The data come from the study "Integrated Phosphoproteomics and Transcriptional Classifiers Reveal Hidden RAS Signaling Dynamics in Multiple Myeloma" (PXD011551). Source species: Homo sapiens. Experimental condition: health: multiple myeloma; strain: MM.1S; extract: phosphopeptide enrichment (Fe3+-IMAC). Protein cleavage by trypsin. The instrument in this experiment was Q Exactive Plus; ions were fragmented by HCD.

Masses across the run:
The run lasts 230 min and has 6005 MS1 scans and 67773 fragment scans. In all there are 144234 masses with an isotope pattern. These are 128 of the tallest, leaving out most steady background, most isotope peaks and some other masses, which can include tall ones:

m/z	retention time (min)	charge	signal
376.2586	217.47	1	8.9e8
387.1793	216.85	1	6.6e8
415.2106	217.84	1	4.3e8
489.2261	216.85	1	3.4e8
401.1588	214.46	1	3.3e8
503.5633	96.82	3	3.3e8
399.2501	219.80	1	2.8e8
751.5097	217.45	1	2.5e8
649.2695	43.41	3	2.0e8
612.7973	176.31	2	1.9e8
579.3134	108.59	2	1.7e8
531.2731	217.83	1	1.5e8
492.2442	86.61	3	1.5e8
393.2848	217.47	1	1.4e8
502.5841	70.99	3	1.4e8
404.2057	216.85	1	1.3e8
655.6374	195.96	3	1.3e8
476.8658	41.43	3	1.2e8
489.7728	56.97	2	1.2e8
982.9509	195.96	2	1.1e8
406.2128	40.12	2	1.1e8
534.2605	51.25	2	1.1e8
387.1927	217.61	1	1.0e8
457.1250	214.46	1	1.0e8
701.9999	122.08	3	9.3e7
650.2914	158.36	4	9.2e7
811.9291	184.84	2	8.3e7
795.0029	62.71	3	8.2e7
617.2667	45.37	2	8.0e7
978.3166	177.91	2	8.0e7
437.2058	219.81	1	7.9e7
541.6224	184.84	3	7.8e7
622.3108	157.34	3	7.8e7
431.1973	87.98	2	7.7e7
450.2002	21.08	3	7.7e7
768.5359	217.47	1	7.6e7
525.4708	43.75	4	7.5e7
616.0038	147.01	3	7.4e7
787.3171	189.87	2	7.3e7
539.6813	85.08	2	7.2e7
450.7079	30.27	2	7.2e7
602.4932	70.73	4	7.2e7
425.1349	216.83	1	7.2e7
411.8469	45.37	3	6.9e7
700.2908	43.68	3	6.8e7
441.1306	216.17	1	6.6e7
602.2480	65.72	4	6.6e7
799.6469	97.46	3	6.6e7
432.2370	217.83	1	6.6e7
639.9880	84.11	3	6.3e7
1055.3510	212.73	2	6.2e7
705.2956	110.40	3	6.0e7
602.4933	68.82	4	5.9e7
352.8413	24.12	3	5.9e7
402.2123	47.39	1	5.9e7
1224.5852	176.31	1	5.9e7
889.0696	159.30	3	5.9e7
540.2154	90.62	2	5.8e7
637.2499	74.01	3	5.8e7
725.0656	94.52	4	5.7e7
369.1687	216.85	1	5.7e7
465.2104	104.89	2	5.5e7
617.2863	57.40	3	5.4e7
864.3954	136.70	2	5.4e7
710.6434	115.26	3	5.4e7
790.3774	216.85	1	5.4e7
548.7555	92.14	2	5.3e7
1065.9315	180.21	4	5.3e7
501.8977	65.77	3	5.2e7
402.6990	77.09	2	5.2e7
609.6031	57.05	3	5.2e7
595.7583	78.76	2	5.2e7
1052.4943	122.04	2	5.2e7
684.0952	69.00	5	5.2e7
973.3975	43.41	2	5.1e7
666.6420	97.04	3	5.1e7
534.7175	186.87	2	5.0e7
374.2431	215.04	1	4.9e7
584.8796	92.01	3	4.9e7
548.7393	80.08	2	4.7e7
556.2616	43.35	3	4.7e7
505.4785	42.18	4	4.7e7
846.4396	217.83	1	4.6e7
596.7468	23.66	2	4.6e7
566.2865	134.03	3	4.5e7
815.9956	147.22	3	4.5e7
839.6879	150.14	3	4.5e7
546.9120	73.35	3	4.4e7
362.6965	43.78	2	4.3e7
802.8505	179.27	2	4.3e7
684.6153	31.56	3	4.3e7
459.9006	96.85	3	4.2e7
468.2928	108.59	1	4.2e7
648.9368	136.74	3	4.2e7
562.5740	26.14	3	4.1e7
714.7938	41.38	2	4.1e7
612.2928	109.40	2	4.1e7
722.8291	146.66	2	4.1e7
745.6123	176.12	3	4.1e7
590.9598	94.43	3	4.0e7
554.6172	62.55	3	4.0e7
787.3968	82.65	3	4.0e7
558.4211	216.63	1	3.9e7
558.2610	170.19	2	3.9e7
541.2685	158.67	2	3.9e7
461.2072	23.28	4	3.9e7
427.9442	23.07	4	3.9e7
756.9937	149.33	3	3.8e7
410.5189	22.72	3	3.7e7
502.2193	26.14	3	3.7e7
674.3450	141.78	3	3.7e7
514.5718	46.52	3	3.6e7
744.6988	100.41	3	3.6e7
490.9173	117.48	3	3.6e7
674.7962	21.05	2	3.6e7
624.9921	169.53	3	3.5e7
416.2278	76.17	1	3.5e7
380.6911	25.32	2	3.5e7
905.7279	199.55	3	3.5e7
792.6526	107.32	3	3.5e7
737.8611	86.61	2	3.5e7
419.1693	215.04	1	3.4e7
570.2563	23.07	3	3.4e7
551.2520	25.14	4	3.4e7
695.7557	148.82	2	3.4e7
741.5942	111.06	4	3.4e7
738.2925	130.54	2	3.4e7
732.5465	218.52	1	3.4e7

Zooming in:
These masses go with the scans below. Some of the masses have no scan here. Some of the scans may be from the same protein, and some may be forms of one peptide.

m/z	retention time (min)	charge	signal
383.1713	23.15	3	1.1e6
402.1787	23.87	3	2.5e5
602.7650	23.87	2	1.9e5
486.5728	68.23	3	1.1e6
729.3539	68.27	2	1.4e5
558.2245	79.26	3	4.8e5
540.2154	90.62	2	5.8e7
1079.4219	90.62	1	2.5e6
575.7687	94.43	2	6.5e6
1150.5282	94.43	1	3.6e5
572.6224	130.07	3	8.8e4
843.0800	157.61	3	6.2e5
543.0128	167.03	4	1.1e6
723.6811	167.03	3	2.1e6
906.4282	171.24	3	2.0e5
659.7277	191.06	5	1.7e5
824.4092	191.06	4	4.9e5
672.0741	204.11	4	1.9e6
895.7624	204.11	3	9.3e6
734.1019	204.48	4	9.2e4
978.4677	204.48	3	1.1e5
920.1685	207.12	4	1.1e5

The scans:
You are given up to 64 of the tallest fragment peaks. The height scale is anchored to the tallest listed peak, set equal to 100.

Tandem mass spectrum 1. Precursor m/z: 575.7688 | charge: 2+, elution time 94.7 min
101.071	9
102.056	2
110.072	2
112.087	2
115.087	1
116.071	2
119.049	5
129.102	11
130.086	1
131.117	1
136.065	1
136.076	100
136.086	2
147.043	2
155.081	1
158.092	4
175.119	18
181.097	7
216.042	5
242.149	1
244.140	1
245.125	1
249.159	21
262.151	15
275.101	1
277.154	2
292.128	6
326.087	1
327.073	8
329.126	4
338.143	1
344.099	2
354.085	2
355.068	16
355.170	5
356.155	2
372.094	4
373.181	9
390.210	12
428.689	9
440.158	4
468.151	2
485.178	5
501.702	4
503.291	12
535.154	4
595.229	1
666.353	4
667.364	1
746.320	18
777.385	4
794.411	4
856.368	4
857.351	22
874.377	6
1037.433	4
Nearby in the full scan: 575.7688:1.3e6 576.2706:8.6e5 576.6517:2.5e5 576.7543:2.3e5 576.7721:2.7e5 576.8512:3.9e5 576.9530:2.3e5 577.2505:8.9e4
Plausible peptides:
* IYQY[+79.9663]IQSR (confidence 90%)
* IY[+79.9663]QYIQSR (confidence 10%)
From: Dual specificity tyrosine-phosphorylation-regulated kinase 1A (DYRK1A, Q13627) (or a close relative)
Ion assignments (first sequence):
| m/z | ion |
|---|---|
| 101.071 | Q immonium |
| 112.087 | R-NH3 immonium |
| 136.076 | Y immonium |
| 158.092 | y1-NH3 |
| 175.119 | y1 |
| 216.042 | Y(ph) immonium |
| 242.149 | internal IQ |
| 244.140 | y2-H2O |
| 245.125 | y2-NH3 |
| 249.159 | a2 |
| 262.151 | y2 |
| 277.154 | b2 |
| 292.128 | internal YQ |
| 344.099 | internal QY[+79.9663]-CO |
| 372.094 | internal QY[+79.9663] |
| 373.181 | y3-NH3 |
| 390.210 | y3 |
| 428.689 | y6-H2O 2+ |
| 485.178 | internal QY[+79.9663]I |
| 503.291 | y4 |
| 535.154 | internal YQY[+79.9663] |
| 746.320 | y5 |
| 856.368 | y6-H2O |
| 857.351 | y6-NH3 |
| 874.377 | y6 |
| 1037.433 | y7 |

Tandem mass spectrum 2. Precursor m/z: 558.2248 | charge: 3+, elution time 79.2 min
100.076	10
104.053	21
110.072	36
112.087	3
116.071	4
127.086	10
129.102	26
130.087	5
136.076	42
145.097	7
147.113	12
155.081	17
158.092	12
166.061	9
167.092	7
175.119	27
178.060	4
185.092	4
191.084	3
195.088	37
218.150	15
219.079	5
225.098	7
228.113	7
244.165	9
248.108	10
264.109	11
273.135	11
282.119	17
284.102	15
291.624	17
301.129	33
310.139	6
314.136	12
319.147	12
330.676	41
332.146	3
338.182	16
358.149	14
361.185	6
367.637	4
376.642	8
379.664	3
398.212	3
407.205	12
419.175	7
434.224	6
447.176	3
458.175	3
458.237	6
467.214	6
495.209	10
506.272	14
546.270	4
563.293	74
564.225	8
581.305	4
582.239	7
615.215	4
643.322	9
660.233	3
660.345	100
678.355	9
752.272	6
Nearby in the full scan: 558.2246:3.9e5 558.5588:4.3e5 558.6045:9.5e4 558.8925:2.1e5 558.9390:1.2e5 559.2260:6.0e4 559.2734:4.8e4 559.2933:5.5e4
Plausible peptides:
* YHGHSMSDPGVS[+79.9663]YR (confidence 99%)
From: Pyruvate dehydrogenase E1 component subunit alpha, somatic form, mitochondrial (PDHA1, P08559) (or a close relative)
Ion assignments:
| m/z | ion |
|---|---|
| 104.053 | M immonium |
| 110.072 | H immonium |
| 112.087 | R-NH3 immonium |
| 127.086 | internal PG-CO |
| 136.076 | Y immonium |
| 155.081 | internal PG |
| 158.092 | y1-NH3 |
| 167.092 | internal HG-CO |
| 175.119 | y1 |
| 191.084 | internal SM-CO |
| 195.088 | internal HG |
| 219.079 | internal SM |
| 225.098 | internal HS |
| 248.108 | b4 2+ |
| 264.109 | internal GHS-H2O |
| 273.135 | a2 |
| 282.119 | internal GHS |
| 291.624 | b5 2+ |
| 301.129 | b2 |
| 330.676 | y6-H3PO4 2+ |
| 332.146 | internal HGH |
| 338.182 | y2 |
| 358.149 | b3 |
| 379.664 | y6 2+ |
| 407.205 | y3-H3PO4 |
| 419.175 | internal HGHS |
| 458.175 | b8 2+ |
| 467.214 | a4 |
| 495.209 | b4 |
| 506.272 | y4-H3PO4 |
| 563.293 | y5-H3PO4 |
| 564.225 | b5-H2O |
| 582.239 | b5 |
| 660.345 | y6-H3PO4 |

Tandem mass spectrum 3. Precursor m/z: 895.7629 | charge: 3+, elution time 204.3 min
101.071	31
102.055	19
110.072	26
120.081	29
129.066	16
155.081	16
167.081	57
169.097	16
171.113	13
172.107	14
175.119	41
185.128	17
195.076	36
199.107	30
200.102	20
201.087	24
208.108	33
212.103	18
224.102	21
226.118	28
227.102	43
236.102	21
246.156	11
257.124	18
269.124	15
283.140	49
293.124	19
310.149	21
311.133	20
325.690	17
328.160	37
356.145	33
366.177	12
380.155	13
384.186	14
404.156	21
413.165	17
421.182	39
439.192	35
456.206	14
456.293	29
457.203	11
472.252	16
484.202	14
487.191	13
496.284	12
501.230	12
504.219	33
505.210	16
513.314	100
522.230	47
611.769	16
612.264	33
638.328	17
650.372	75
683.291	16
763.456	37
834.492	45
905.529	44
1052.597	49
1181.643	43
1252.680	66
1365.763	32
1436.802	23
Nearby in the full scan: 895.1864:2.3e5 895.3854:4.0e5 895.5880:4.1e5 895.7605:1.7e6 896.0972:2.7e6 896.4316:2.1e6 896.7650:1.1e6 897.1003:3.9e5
Plausible peptides:
* SSPGQT[+79.9663]PEEGAQALAEFAALHGPALR (confidence 50%)
* SS[+79.9663]PGQTPEEGAQALAEFAALHGPALR (confidence 40%)
* S[+79.9663]SPGQTPEEGAQALAEFAALHGPALR (confidence 5%)
From: Tubulin--tyrosine ligase-like protein 12 (TTLL12, Q14166)
Ion assignments (first sequence):
| m/z | ion |
|---|---|
| 101.071 | Q immonium |
| 102.055 | E immonium |
| 110.072 | H immonium |
| 120.081 | F immonium |
| 129.066 | internal GA |
| 155.081 | internal PG |
| 169.097 | internal PA |
| 172.107 | internal AQ-CO |
| 175.119 | y1 |
| 185.128 | internal AL |
| 199.107 | internal PE-CO |
| 200.102 | internal AQ |
| 201.087 | internal AE |
| 226.118 | internal GPA |
| 227.102 | internal PE |
| 257.124 | internal GAQ |
| 283.140 | internal PGQ |
| 311.133 | b4-H2O |
| 325.690 | y6 2+ |
| 328.160 | internal GAQA |
| 356.145 | internal PEE |
| 413.165 | internal PEEG |
| 439.192 | b5-H2O |
| 456.293 | y4 |
| 457.203 | b5 |
| 484.202 | internal PEEGA |
| 496.284 | y5-NH3 |
| 513.314 | y5 |
| 612.264 | internal PEEGAQ |
| 650.372 | y6 |
| 763.456 | y7 |
| 834.492 | y8 |
| 905.529 | y9 |
| 1052.597 | y10 |
| 1181.643 | y11 |
| 1252.680 | y12 |
| 1365.763 | y13 |
| 1436.802 | y14 |

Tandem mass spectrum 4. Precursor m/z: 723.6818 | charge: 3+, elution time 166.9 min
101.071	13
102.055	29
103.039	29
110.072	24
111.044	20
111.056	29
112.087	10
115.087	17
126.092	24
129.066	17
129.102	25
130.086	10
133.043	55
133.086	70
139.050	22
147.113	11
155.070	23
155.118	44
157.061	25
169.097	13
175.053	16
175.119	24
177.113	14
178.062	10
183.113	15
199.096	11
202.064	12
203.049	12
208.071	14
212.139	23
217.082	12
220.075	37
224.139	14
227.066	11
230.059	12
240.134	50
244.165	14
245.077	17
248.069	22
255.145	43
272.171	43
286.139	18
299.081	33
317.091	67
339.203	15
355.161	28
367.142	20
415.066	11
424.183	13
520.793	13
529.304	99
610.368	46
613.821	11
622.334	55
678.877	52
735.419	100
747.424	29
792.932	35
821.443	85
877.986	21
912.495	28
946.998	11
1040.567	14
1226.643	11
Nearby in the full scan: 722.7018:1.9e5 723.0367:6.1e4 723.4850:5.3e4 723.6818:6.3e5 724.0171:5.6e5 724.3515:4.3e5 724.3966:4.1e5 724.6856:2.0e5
Plausible peptides:
* C[+57.0215]SS[+79.9663]LGDLLGEGPRHPLQPR (confidence 98%)
From: Pleckstrin homology domain-containing family O member 2 (PLEKHO2, Q8TD55)
Ion assignments:
| m/z | ion |
|---|---|
| 101.071 | Q immonium |
| 102.055 | E immonium |
| 110.072 | H immonium |
| 112.087 | R-NH3 immonium |
| 133.043 | a1 |
| 175.119 | y1 |
| 220.075 | a2 |
| 230.059 | b2-H2O |
| 248.069 | b2 |
| 255.145 | y2-NH3 |
| 272.171 | y2 |
| 286.139 | internal LGD |
| 317.091 | b3-H3PO4 |
| 339.203 | internal PLQ |
| 415.066 | b3 |
| 520.793 | y9-NH3 2+ |
| 529.304 | y9 2+ |
| 610.368 | y5 |
| 613.821 | y11-NH3 2+ |
| 622.334 | y11 2+ |
| 678.877 | y12 2+ |
| 735.419 | y13 2+ |
| 747.424 | y6 |
| 792.932 | y14 2+ |
| 821.443 | y15 2+ |
| 877.986 | y16 2+ |
| 912.495 | y17-H3PO4 2+ |
| 1040.567 | y9-NH3 |
| 1226.643 | y11-NH3 |

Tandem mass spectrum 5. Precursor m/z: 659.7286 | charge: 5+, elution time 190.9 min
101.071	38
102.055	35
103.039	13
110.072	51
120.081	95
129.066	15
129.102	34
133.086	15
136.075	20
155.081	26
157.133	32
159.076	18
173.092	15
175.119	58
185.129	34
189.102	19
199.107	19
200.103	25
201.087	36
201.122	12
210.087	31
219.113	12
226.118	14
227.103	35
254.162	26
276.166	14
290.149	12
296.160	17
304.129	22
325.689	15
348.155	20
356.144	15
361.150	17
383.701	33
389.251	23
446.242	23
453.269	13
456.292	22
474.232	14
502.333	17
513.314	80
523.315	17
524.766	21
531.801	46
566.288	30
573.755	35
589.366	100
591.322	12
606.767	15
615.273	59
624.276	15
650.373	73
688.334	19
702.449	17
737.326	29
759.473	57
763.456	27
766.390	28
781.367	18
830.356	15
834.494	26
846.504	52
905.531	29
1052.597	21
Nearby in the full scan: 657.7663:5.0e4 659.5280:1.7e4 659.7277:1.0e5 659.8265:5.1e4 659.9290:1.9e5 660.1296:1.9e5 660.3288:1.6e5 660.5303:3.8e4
Plausible peptides:
* RPAERSS[+79.9663]PGQTPEEGAQALAEFAALHGPALR (confidence 80%)
* RPAERS[+79.9663]SPGQTPEEGAQALAEFAALHGPALR (confidence 20%)
From: Tubulin--tyrosine ligase-like protein 12 (TTLL12, Q14166)
Ion assignments (first sequence):
| m/z | ion |
|---|---|
| 101.071 | Q immonium |
| 102.055 | E immonium |
| 110.072 | H immonium |
| 120.081 | F immonium |
| 129.066 | internal GA |
| 155.081 | internal PG |
| 157.133 | internal AL-CO |
| 173.092 | internal AE-CO |
| 175.119 | y1 |
| 185.129 | internal AL |
| 199.107 | internal TP |
| 200.103 | internal AQ |
| 201.087 | internal AE |
| 219.113 | b4-NH3 2+ |
| 226.118 | internal GPA |
| 227.103 | internal PE |
| 254.162 | b2 |
| 290.149 | internal FAA |
| 325.689 | y6 2+ |
| 348.155 | internal AEF |
| 356.144 | internal PEE |
| 383.701 | b7-H3PO4 2+ |
| 453.269 | y9 2+ |
| 456.292 | y4 |
| 513.314 | y5 |
| 524.766 | b10-H3PO4 2+ |
| 573.755 | b10 2+ |
| 591.322 | y11 2+ |
| 615.273 | b11-H2O 2+ |
| 624.276 | b11 2+ |
| 650.373 | y6 |
| 688.334 | b13-H3PO4 2+ |
| 737.326 | b13 2+ |
| 763.456 | y7 |
| 766.390 | b7-H3PO4 |
| 781.367 | b15-H3PO4 2+ |
| 830.356 | b15 2+ |
| 834.494 | y8 |
| 905.531 | y9 |
| 1052.597 | y10 |

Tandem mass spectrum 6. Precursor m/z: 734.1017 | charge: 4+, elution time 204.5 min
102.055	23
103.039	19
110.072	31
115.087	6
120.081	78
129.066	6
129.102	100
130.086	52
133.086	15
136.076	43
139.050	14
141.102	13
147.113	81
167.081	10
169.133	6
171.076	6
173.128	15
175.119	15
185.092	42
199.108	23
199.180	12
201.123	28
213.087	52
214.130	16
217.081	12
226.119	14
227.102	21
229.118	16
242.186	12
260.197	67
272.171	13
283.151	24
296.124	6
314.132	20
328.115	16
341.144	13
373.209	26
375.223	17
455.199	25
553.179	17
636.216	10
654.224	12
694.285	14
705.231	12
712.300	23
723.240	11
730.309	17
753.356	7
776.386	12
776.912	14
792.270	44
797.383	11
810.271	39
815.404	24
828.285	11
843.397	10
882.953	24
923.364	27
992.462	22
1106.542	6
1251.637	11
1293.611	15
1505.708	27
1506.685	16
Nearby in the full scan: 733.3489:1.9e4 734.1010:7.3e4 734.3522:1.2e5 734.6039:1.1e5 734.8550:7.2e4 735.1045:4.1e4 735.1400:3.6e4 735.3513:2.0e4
Plausible peptides:
* RGS[+79.9663]GDTSSLIDPDTSLSELRDIYDLK (confidence 90%)
From: Leucine-rich repeat flightless-interacting protein 2 (LRRFIP2, Q9Y608)
Ion assignments:
| m/z | ion |
|---|---|
| 102.055 | E immonium |
| 129.102 | y1-H2O |
| 130.086 | y1-NH3 |
| 136.076 | Y immonium |
| 147.113 | y1 |
| 214.130 | b2 |
| 242.186 | y2-H2O |
| 260.197 | y2 |
| 283.151 | b3-H3PO4 |
| 296.124 | internal PDT-H2O |
| 314.132 | internal PDT |
| 328.115 | internal DPD |
| 375.223 | y3 |
| 455.199 | b5-H3PO4 |
| 553.179 | b5 |
| 636.216 | b6-H2O |
| 654.224 | b6 |
| 723.240 | b7-H2O |
| 730.309 | b8-H3PO4 |
| 776.912 | y13 2+ |
| 810.271 | b8-H2O |
| 828.285 | b8 |
| 843.397 | b9-H3PO4 |
| 882.953 | y15 2+ |
| 923.364 | b9-H2O |

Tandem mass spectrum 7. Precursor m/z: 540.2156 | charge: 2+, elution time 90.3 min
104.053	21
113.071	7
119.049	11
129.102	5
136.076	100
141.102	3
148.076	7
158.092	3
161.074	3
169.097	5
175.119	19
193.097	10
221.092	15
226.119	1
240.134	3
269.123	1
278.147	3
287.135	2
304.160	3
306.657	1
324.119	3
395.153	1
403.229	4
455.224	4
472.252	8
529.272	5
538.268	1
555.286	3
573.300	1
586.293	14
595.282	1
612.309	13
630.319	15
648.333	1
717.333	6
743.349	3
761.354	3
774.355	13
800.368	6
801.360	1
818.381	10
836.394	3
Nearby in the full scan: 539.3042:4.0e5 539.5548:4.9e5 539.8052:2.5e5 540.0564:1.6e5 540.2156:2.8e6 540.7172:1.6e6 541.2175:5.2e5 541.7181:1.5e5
Plausible peptides:
* YGMGTS[+79.9663]VER (confidence 90%)
* YGMGT[+79.9663]SVER (confidence 5%)
From: Pyruvate dehydrogenase E1 component subunit alpha, somatic form, mitochondrial (PDHA1, P08559)
Ion assignments (first sequence):
| m/z | ion |
|---|---|
| 104.053 | M immonium |
| 136.076 | Y immonium |
| 158.092 | y1-NH3 |
| 175.119 | y1 |
| 193.097 | a2 |
| 221.092 | b2 |
| 287.135 | y2-NH3 |
| 304.160 | y2 |
| 403.229 | y3 |
| 472.252 | y4-H3PO4 |
| 573.300 | y5-H3PO4 |
| 630.319 | y6-H3PO4 |
| 761.354 | y7-H3PO4 |
| 818.381 | y8-H3PO4 |

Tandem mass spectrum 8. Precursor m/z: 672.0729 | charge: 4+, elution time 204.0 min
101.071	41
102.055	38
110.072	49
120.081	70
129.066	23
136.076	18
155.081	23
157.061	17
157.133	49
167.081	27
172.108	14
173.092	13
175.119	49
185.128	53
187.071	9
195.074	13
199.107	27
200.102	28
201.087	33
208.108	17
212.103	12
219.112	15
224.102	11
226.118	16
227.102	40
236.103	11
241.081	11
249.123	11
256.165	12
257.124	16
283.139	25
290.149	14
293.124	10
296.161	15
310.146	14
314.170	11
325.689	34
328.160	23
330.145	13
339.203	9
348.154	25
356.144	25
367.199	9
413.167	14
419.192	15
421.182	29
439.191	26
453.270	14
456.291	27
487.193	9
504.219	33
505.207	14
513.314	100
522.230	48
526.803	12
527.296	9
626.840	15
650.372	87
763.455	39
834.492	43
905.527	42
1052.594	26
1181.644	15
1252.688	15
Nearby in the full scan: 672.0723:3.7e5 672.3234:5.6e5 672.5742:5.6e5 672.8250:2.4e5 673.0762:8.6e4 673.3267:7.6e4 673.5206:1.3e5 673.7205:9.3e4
Plausible peptides:
* SS[+79.9663]PGQTPEEGAQALAEFAALHGPALR (confidence 70%)
* S[+79.9663]SPGQTPEEGAQALAEFAALHGPALR (confidence 10%)
* SSPGQT[+79.9663]PEEGAQALAEFAALHGPALR (confidence 5%)
From: Tubulin--tyrosine ligase-like protein 12 (TTLL12, Q14166)
Ion assignments (first sequence):
| m/z | ion |
|---|---|
| 101.071 | Q immonium |
| 102.055 | E immonium |
| 110.072 | H immonium |
| 120.081 | F immonium |
| 129.066 | internal GA |
| 155.081 | internal PG |
| 157.061 | b2-H3PO4 |
| 157.133 | internal AL-CO |
| 172.108 | internal AQ-CO |
| 173.092 | internal AE-CO |
| 175.119 | y1 |
| 185.128 | internal AL |
| 187.071 | internal EG |
| 199.107 | internal TP |
| 200.102 | internal AQ |
| 201.087 | internal AE |
| 219.112 | internal FA |
| 226.118 | internal GPA |
| 227.102 | internal PE |
| 256.165 | internal ALA |
| 257.124 | internal GAQ |
| 283.139 | internal PGQ |
| 290.149 | internal FAA |
| 296.161 | internal LAE-H2O |
| 314.170 | internal LAE |
| 325.689 | y6 2+ |
| 328.160 | internal GAQA |
| 330.145 | internal AEF-H2O |
| 339.203 | internal GPAL |
| 348.154 | internal AEF |
| 356.144 | internal PEE |
| 413.167 | internal PEEG |
| 419.192 | internal AEFA |
| 439.191 | b5-H3PO4 |
| 453.270 | y9 2+ |
| 456.291 | y4 |
| 513.314 | y5 |
| 526.803 | y10 2+ |
| 626.840 | y12 2+ |
| 650.372 | y6 |
| 763.455 | y7 |
| 834.492 | y8 |
| 905.527 | y9 |
| 1052.594 | y10 |
| 1181.644 | y11 |
| 1252.688 | y12 |

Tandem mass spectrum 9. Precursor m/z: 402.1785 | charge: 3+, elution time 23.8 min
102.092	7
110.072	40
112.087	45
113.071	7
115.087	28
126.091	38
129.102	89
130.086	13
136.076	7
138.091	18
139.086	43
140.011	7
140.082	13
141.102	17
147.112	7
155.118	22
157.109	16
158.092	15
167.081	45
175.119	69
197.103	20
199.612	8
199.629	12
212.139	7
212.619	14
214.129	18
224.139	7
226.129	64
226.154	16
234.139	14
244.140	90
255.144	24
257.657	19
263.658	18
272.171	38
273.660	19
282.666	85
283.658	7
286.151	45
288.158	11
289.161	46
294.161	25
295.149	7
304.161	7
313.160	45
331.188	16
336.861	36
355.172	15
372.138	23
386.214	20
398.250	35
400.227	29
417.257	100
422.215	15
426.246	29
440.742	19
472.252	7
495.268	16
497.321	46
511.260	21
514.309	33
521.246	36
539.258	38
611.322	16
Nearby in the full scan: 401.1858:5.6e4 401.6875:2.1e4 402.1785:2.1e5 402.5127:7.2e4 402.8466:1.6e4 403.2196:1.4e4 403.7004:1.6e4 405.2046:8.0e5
Plausible peptides:
* RSS[+79.9663]LS[+79.9663]PGRGK (confidence 85%)
* RS[+79.9663]SLS[+79.9663]PGRGK (confidence 10%)
From: Probable ATP-dependent RNA helicase DDX23 (DDX23, Q9BUQ8)
Ion assignments (first sequence):
| m/z | ion |
|---|---|
| 112.087 | R-NH3 immonium |
| 129.102 | y1-H2O |
| 130.086 | y1-NH3 |
| 147.112 | y1 |
| 226.129 | b2-H2O |
| 244.140 | b2 |
| 257.657 | y5 2+ |
| 313.160 | b3-H3PO4 |
| 400.227 | y4-NH3 |
| 417.257 | y4 |
| 426.246 | b4-H3PO4 |
| 514.309 | y5 |

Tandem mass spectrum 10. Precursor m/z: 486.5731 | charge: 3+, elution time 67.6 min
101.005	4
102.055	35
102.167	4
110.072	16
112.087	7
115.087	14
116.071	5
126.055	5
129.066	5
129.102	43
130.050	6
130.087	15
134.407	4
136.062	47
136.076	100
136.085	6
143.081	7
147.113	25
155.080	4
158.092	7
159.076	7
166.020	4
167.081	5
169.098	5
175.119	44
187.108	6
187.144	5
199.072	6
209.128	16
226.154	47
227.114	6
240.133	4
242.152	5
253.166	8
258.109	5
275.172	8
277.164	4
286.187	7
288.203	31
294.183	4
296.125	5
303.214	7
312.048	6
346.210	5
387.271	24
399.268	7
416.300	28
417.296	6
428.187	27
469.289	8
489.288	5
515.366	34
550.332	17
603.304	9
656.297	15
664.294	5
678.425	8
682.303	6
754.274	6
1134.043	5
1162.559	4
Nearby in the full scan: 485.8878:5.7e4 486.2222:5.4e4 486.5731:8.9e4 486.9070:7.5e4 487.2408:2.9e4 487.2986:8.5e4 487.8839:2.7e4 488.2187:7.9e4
Plausible peptides:
* KPS[+79.9663]EEEYVIRK (confidence 98%)
From: Rho guanine nucleotide exchange factor 6 (ARHGEF6, Q15052)
Ion assignments:
| m/z | ion |
|---|---|
| 102.055 | E immonium |
| 112.087 | R-NH3 immonium |
| 129.102 | y1-H2O |
| 130.087 | y1-NH3 |
| 136.076 | Y immonium |
| 147.113 | y1 |
| 209.128 | b2-NH3 |
| 226.154 | b2 |
| 286.187 | y2-NH3 |
| 303.214 | y2 |
| 399.268 | y3-NH3 |
| 416.300 | y3 |
| 515.366 | y4 |
| 656.297 | b10 2+ |
| 678.425 | y5 |
| 682.303 | b6-H3PO4 |

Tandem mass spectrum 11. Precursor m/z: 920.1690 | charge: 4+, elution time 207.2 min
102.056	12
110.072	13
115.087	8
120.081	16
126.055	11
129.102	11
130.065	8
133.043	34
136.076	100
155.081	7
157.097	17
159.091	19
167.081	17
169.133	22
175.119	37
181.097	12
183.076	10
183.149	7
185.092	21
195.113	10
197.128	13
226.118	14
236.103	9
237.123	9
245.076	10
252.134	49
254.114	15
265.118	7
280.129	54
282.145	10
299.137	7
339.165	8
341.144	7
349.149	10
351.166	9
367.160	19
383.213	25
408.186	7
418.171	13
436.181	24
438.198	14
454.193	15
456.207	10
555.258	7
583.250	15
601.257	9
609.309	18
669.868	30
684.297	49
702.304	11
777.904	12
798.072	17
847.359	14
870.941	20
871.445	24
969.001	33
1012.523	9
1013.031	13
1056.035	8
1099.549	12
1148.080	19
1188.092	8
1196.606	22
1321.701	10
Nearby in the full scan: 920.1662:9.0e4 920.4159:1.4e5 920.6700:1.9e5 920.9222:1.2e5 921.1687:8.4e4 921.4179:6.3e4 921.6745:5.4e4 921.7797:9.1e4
Plausible peptides:
* [+42.0106]-AS[+79.9663]PSSFTYYC[+57.0215]PPSSSPVWSEPLYSLRPEHAR (confidence 90%)
From: Protein farnesyltransferase subunit beta (FNTB, P49356)
Ion assignments:
| m/z | ion |
|---|---|
| 102.056 | E immonium |
| 110.072 | H immonium |
| 120.081 | F immonium |
| 133.043 | C(cam) immonium |
| 136.076 | Y immonium |
| 157.097 | internal PS-CO |
| 159.091 | W immonium |
| 167.081 | internal PS-H2O |
| 169.133 | internal PV-CO |
| 175.119 | y1 |
| 183.076 | b2-H3PO4 |
| 185.092 | internal PS |
| 195.113 | internal PP |
| 197.128 | internal PV |
| 237.123 | internal TY-CO |
| 265.118 | internal TY |
| 280.129 | b3-H3PO4 |
| 282.145 | internal PPS |
| 367.160 | b4-H3PO4 |
| 383.213 | y3 |
| 454.193 | b5-H3PO4 |
| 456.207 | internal PPSSS |
| 601.257 | b6-H3PO4 |
| 609.309 | y5 |
| 669.868 | y11 2+ |
| 702.304 | b7-H3PO4 |
| 777.904 | y13 2+ |
| 798.072 | y21 3+ |
| 870.941 | y14 2+ |
| 871.445 | y14 2+ 13C |
| 969.001 | y16 2+ |
| 1012.523 | y17 2+ |
| 1013.031 | y17 2+ 13C |
| 1056.035 | y18 2+ |
| 1099.549 | y19 2+ |
| 1148.080 | y20 2+ |
| 1188.092 | y21-NH3 2+ |
| 1196.606 | y21 2+ |
| 1321.701 | y11-NH3 |

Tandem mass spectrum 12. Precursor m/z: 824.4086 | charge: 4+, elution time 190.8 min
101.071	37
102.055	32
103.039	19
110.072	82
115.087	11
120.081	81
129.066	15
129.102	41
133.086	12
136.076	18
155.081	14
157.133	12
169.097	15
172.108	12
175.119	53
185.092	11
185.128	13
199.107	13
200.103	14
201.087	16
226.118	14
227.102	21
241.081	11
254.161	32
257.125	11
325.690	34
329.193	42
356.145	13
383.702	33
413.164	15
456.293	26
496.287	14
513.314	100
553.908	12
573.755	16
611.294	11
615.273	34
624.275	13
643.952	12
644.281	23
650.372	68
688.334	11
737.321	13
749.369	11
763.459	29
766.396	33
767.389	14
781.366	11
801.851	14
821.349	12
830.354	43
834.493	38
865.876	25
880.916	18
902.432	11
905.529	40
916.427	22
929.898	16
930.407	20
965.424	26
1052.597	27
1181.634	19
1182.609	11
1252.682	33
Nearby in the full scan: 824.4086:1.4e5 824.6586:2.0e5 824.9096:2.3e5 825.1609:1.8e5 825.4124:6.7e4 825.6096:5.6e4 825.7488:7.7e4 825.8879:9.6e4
Plausible peptides:
* RPAERSS[+79.9663]PGQTPEEGAQALAEFAALHGPALR (confidence 75%)
* RPAERS[+79.9663]SPGQTPEEGAQALAEFAALHGPALR (confidence 20%)
From: Tubulin--tyrosine ligase-like protein 12 (TTLL12, Q14166)
Ion assignments (first sequence):
| m/z | ion |
|---|---|
| 101.071 | Q immonium |
| 102.055 | E immonium |
| 110.072 | H immonium |
| 120.081 | F immonium |
| 129.066 | internal GA |
| 155.081 | internal PG |
| 157.133 | internal AL-CO |
| 169.097 | internal PA |
| 172.108 | internal AQ-CO |
| 175.119 | y1 |
| 185.128 | internal AL |
| 199.107 | internal TP |
| 200.103 | internal AQ |
| 201.087 | internal AE |
| 226.118 | internal GPA |
| 227.102 | internal PE |
| 254.161 | b2 |
| 257.125 | internal GAQ |
| 325.690 | y6 2+ |
| 356.145 | internal PEE |
| 383.702 | b7-H3PO4 2+ |
| 413.164 | internal PEEG |
| 456.293 | y4 |
| 496.287 | y5-NH3 |
| 513.314 | y5 |
| 553.908 | b15 3+ |
| 573.755 | b10 2+ |
| 615.273 | b11-H2O 2+ |
| 624.275 | b11 2+ |
| 643.952 | b18 3+ |
| 644.281 | b18 3+ 13C |
| 650.372 | y6 |
| 688.334 | b13-H3PO4 2+ |
| 737.321 | b13 2+ |
| 763.459 | y7 |
| 766.396 | b7-H3PO4 |
| 781.366 | b15-H3PO4 2+ |
| 801.851 | b14 2+ |
| 821.349 | b15-H2O 2+ |
| 830.354 | b15 2+ |
| 834.493 | y8 |
| 865.876 | b16 2+ |
| 880.916 | b17-H3PO4 2+ |
| 905.529 | y9 |
| 929.898 | b17 2+ |
| 930.407 | b17 2+ 13C |
| 965.424 | b18 2+ |
| 1052.597 | y10 |
| 1181.634 | y11 |
| 1252.682 | y12 |

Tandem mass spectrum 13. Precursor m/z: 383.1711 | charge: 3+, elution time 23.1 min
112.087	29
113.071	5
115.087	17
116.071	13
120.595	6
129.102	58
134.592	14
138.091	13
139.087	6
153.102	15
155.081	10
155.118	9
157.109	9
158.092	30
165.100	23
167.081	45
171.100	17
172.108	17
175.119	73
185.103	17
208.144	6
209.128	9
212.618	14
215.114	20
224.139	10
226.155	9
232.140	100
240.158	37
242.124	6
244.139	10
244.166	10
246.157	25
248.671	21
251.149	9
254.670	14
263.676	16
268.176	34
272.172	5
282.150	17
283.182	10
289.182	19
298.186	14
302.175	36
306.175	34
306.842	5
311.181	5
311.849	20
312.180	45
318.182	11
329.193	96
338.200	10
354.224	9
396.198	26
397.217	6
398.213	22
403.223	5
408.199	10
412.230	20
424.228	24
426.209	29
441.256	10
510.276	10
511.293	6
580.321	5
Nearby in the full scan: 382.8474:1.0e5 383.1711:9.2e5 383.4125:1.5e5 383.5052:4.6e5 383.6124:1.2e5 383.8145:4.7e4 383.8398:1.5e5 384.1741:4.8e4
Plausible peptides:
* KRSS[+79.9663]LS[+79.9663]PGR (confidence 50%)
* KRS[+79.9663]SLS[+79.9663]PGR (confidence 45%)
From: Probable ATP-dependent RNA helicase DDX23 (DDX23, Q9BUQ8)
Ion assignments (first sequence):
| m/z | ion |
|---|---|
| 112.087 | R-NH3 immonium |
| 134.592 | b2-NH3 2+ |
| 157.109 | y1-H2O |
| 158.092 | y1-NH3 |
| 165.100 | y3 2+ |
| 175.119 | y1 |
| 215.114 | y2-NH3 |
| 232.140 | y2 |
| 268.176 | b2-NH3 |
| 311.181 | y3-H2O |
| 329.193 | y3 |
| 354.224 | b3-H2O |
| 398.213 | y4-H3PO4 |
| 441.256 | b4-H3PO4 |
| 511.293 | y5-H3PO4 |

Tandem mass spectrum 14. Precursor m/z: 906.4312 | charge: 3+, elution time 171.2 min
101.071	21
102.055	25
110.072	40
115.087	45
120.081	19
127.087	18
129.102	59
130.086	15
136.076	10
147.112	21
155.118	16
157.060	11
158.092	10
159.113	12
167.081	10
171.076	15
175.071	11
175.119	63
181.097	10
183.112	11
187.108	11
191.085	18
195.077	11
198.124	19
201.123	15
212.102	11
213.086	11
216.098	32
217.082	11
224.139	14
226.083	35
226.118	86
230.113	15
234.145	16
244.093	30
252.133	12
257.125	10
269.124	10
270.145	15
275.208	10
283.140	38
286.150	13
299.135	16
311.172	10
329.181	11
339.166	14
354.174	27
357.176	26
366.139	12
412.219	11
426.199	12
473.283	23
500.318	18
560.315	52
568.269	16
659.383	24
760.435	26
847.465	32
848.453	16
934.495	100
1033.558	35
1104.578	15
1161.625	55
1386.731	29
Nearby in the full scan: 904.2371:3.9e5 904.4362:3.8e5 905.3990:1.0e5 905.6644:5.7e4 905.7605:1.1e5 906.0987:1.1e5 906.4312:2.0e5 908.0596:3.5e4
Plausible peptides:
* SSSLS[+79.9663]AANTSQTNPQGAVSSTVSGLQR with an M+2 precursor (confidence 25%)
* SSS[+79.9663]LSAANTSQTNPQGAVSSTVSGLQR with an M+2 precursor (confidence 25%)
* SSSLSAANTS[+79.9663]QTNPQGAVSSTVSGLQR with an M+2 precursor (confidence 10%)
* SS[+79.9663]SLSAANTSQTNPQGAVSSTVSGLQR with an M+2 precursor (confidence 5%)
From: Rho guanine nucleotide exchange factor 6 (ARHGEF6, Q15052), if the peptide is right
Ion assignments (first sequence):
| m/z | ion |
|---|---|
| 101.071 | Q immonium |
| 157.060 | b2-H2O |
| 158.092 | y1-NH3 |
| 175.071 | b2 |
| 175.119 | y1 |
| 244.093 | b3-H2O |
| 257.125 | internal AAN |
| 283.140 | internal PQG |
| 286.150 | y2-NH3 |
| 354.174 | internal PQGA |
| 357.176 | b4-H2O |
| 473.283 | y4 |
| 560.315 | y5 |
| 659.383 | y6 |
| 760.435 | y7 |
| 847.465 | y8 |
| 934.495 | y9 |
| 1033.558 | y10 |
| 1161.625 | y12 |
| 1386.731 | y14 |

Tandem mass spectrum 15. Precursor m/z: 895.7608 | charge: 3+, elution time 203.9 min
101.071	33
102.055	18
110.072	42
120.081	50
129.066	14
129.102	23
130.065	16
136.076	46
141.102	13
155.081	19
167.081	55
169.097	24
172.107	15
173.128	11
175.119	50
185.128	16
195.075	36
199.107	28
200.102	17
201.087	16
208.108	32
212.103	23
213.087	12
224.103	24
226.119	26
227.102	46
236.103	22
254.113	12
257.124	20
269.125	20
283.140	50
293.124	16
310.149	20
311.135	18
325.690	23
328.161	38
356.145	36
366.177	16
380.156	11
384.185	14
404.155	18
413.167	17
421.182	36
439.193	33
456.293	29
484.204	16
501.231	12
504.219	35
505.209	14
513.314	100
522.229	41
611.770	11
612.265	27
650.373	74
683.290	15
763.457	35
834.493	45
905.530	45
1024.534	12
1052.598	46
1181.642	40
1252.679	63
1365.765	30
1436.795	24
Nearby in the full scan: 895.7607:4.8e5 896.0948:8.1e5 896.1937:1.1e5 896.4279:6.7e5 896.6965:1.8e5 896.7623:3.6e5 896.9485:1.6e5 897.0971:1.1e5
Plausible peptides:
* SS[+79.9663]PGQTPEEGAQALAEFAALHGPALR (confidence 80%)
* SSPGQT[+79.9663]PEEGAQALAEFAALHGPALR (confidence 10%)
* S[+79.9663]SPGQTPEEGAQALAEFAALHGPALR (confidence 10%)
From: Tubulin--tyrosine ligase-like protein 12 (TTLL12, Q14166)
Ion assignments (first sequence):
| m/z | ion |
|---|---|
| 101.071 | Q immonium |
| 102.055 | E immonium |
| 110.072 | H immonium |
| 120.081 | F immonium |
| 129.066 | internal GA |
| 141.102 | internal PA-CO |
| 155.081 | internal PG |
| 169.097 | internal PA |
| 172.107 | internal AQ-CO |
| 175.119 | y1 |
| 185.128 | internal AL |
| 199.107 | internal TP |
| 200.102 | internal AQ |
| 201.087 | internal AE |
| 226.119 | internal GPA |
| 227.102 | internal PE |
| 254.113 | b3-H3PO4 |
| 257.124 | internal GAQ |
| 283.140 | internal PGQ |
| 311.135 | b4-H3PO4 |
| 325.690 | y6 2+ |
| 328.161 | internal GAQA |
| 356.145 | internal PEE |
| 384.185 | internal PGQT |
| 413.167 | internal PEEG |
| 439.193 | b5-H3PO4 |
| 456.293 | y4 |
| 484.204 | internal PEEGA |
| 513.314 | y5 |
| 612.265 | internal PEEGAQ |
| 650.373 | y6 |
| 763.457 | y7 |
| 834.493 | y8 |
| 905.530 | y9 |
| 1024.534 | y20 2+ |
| 1052.598 | y10 |
| 1181.642 | y11 |
| 1252.679 | y12 |
| 1365.765 | y13 |
| 1436.795 | y14 |

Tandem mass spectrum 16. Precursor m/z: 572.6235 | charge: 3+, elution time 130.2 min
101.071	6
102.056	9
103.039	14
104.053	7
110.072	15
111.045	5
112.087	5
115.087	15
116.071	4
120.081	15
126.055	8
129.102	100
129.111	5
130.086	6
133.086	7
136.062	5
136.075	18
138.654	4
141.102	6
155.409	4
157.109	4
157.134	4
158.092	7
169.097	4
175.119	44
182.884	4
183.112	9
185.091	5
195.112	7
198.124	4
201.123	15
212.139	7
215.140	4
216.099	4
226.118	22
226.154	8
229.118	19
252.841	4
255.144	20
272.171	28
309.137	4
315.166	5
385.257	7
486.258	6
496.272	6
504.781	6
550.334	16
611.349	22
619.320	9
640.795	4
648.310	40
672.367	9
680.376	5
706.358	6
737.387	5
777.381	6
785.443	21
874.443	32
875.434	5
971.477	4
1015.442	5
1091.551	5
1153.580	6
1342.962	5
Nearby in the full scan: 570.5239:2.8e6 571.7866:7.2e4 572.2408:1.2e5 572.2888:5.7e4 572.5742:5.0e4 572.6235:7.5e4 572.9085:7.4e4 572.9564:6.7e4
Plausible peptides:
* KPS[+79.9663]VGVPPPASPSYPR (confidence 99%)
From: NHS-like protein 3 (NHSL3, Q9P206)
Ion assignments:
| m/z | ion |
|---|---|
| 112.087 | R-NH3 immonium |
| 136.075 | Y immonium |
| 157.109 | y1-H2O |
| 158.092 | y1-NH3 |
| 175.119 | y1 |
| 226.154 | b2 |
| 255.144 | y2-NH3 |
| 272.171 | y2 |
| 486.258 | y9 2+ |
| 550.334 | b6-H3PO4 |
| 619.320 | y5 |
| 648.310 | b6 |
| 706.358 | y6 |
| 777.381 | y7 |
| 874.443 | y8 |
| 971.477 | y9 |

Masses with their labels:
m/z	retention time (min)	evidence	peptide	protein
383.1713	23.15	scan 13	KRSS[+79.9663]LS[+79.9663]PGR (site uncertain)	DDX23
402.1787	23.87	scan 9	RSS[+79.9663]LS[+79.9663]PGRGK (site uncertain)	DDX23
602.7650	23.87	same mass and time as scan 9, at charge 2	RSS[+79.9663]LS[+79.9663]PGRGK (site uncertain)	DDX23
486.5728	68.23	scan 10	KPS[+79.9663]EEEYVIRK	ARHGEF6
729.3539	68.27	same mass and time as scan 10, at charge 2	KPS[+79.9663]EEEYVIRK	ARHGEF6
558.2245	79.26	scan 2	YHGHSMSDPGVS[+79.9663]YR	PDHA1 (or a close relative)
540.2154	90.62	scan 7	YGMGTS[+79.9663]VER (site uncertain)	PDHA1
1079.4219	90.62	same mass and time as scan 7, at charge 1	YGMGTS[+79.9663]VER (site uncertain)	PDHA1
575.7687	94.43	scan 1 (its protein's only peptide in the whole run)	IYQY[+79.9663]IQSR (site uncertain)	DYRK1A (or a close relative) (rests on one peptide)
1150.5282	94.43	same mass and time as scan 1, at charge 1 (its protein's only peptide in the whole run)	IYQY[+79.9663]IQSR (site uncertain)	DYRK1A (or a close relative) (rests on one peptide)
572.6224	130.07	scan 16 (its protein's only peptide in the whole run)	KPS[+79.9663]VGVPPPASPSYPR	NHSL3 (rests on one peptide)
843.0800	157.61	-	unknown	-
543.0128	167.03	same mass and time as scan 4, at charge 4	C[+57.0215]SS[+79.9663]LGDLLGEGPRHPLQPR	PLEKHO2
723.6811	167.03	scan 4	C[+57.0215]SS[+79.9663]LGDLLGEGPRHPLQPR	PLEKHO2
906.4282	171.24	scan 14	SSSLS[+79.9663]AANTSQTNPQGAVSSTVSGLQR with an M+2 precursor (only a guess)	ARHGEF6, if the peptide is right
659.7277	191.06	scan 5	RPAERSS[+79.9663]PGQTPEEGAQALAEFAALHGPALR (site uncertain)	TTLL12
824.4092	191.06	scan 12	RPAERSS[+79.9663]PGQTPEEGAQALAEFAALHGPALR (site uncertain)	TTLL12
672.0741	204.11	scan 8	SS[+79.9663]PGQTPEEGAQALAEFAALHGPALR (site uncertain)	TTLL12
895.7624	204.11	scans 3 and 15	SS[+79.9663]PGQTPEEGAQALAEFAALHGPALR (site uncertain)	TTLL12
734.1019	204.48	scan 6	RGS[+79.9663]GDTSSLIDPDTSLSELRDIYDLK	LRRFIP2
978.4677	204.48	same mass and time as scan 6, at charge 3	RGS[+79.9663]GDTSSLIDPDTSLSELRDIYDLK	LRRFIP2
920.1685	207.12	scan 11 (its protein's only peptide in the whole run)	[+42.0106]-AS[+79.9663]PSSFTYYC[+57.0215]PPSSSPVWSEPLYSLRPEHAR	FNTB (rests on one peptide)

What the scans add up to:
- Scans 2 and 7: 2 peptides of Pyruvate dehydrogenase E1 component subunit alpha, somatic form, mitochondrial (PDHA1, P08559). These scans cover residues 227-235 and 289-302 of its 390 residues. 1 of the peptides could also come from a close relative.
- Scans 3, 5, 8, 12 and 15: 2 peptides of Tubulin--tyrosine ligase-like protein 12 (TTLL12, Q14166). These scans cover residues 10-40 of its 644 residues.
- Scans 9 and 13: 2 peptides of Probable ATP-dependent RNA helicase DDX23 (DDX23, Q9BUQ8). These scans cover residues 104-114 of its 820 residues.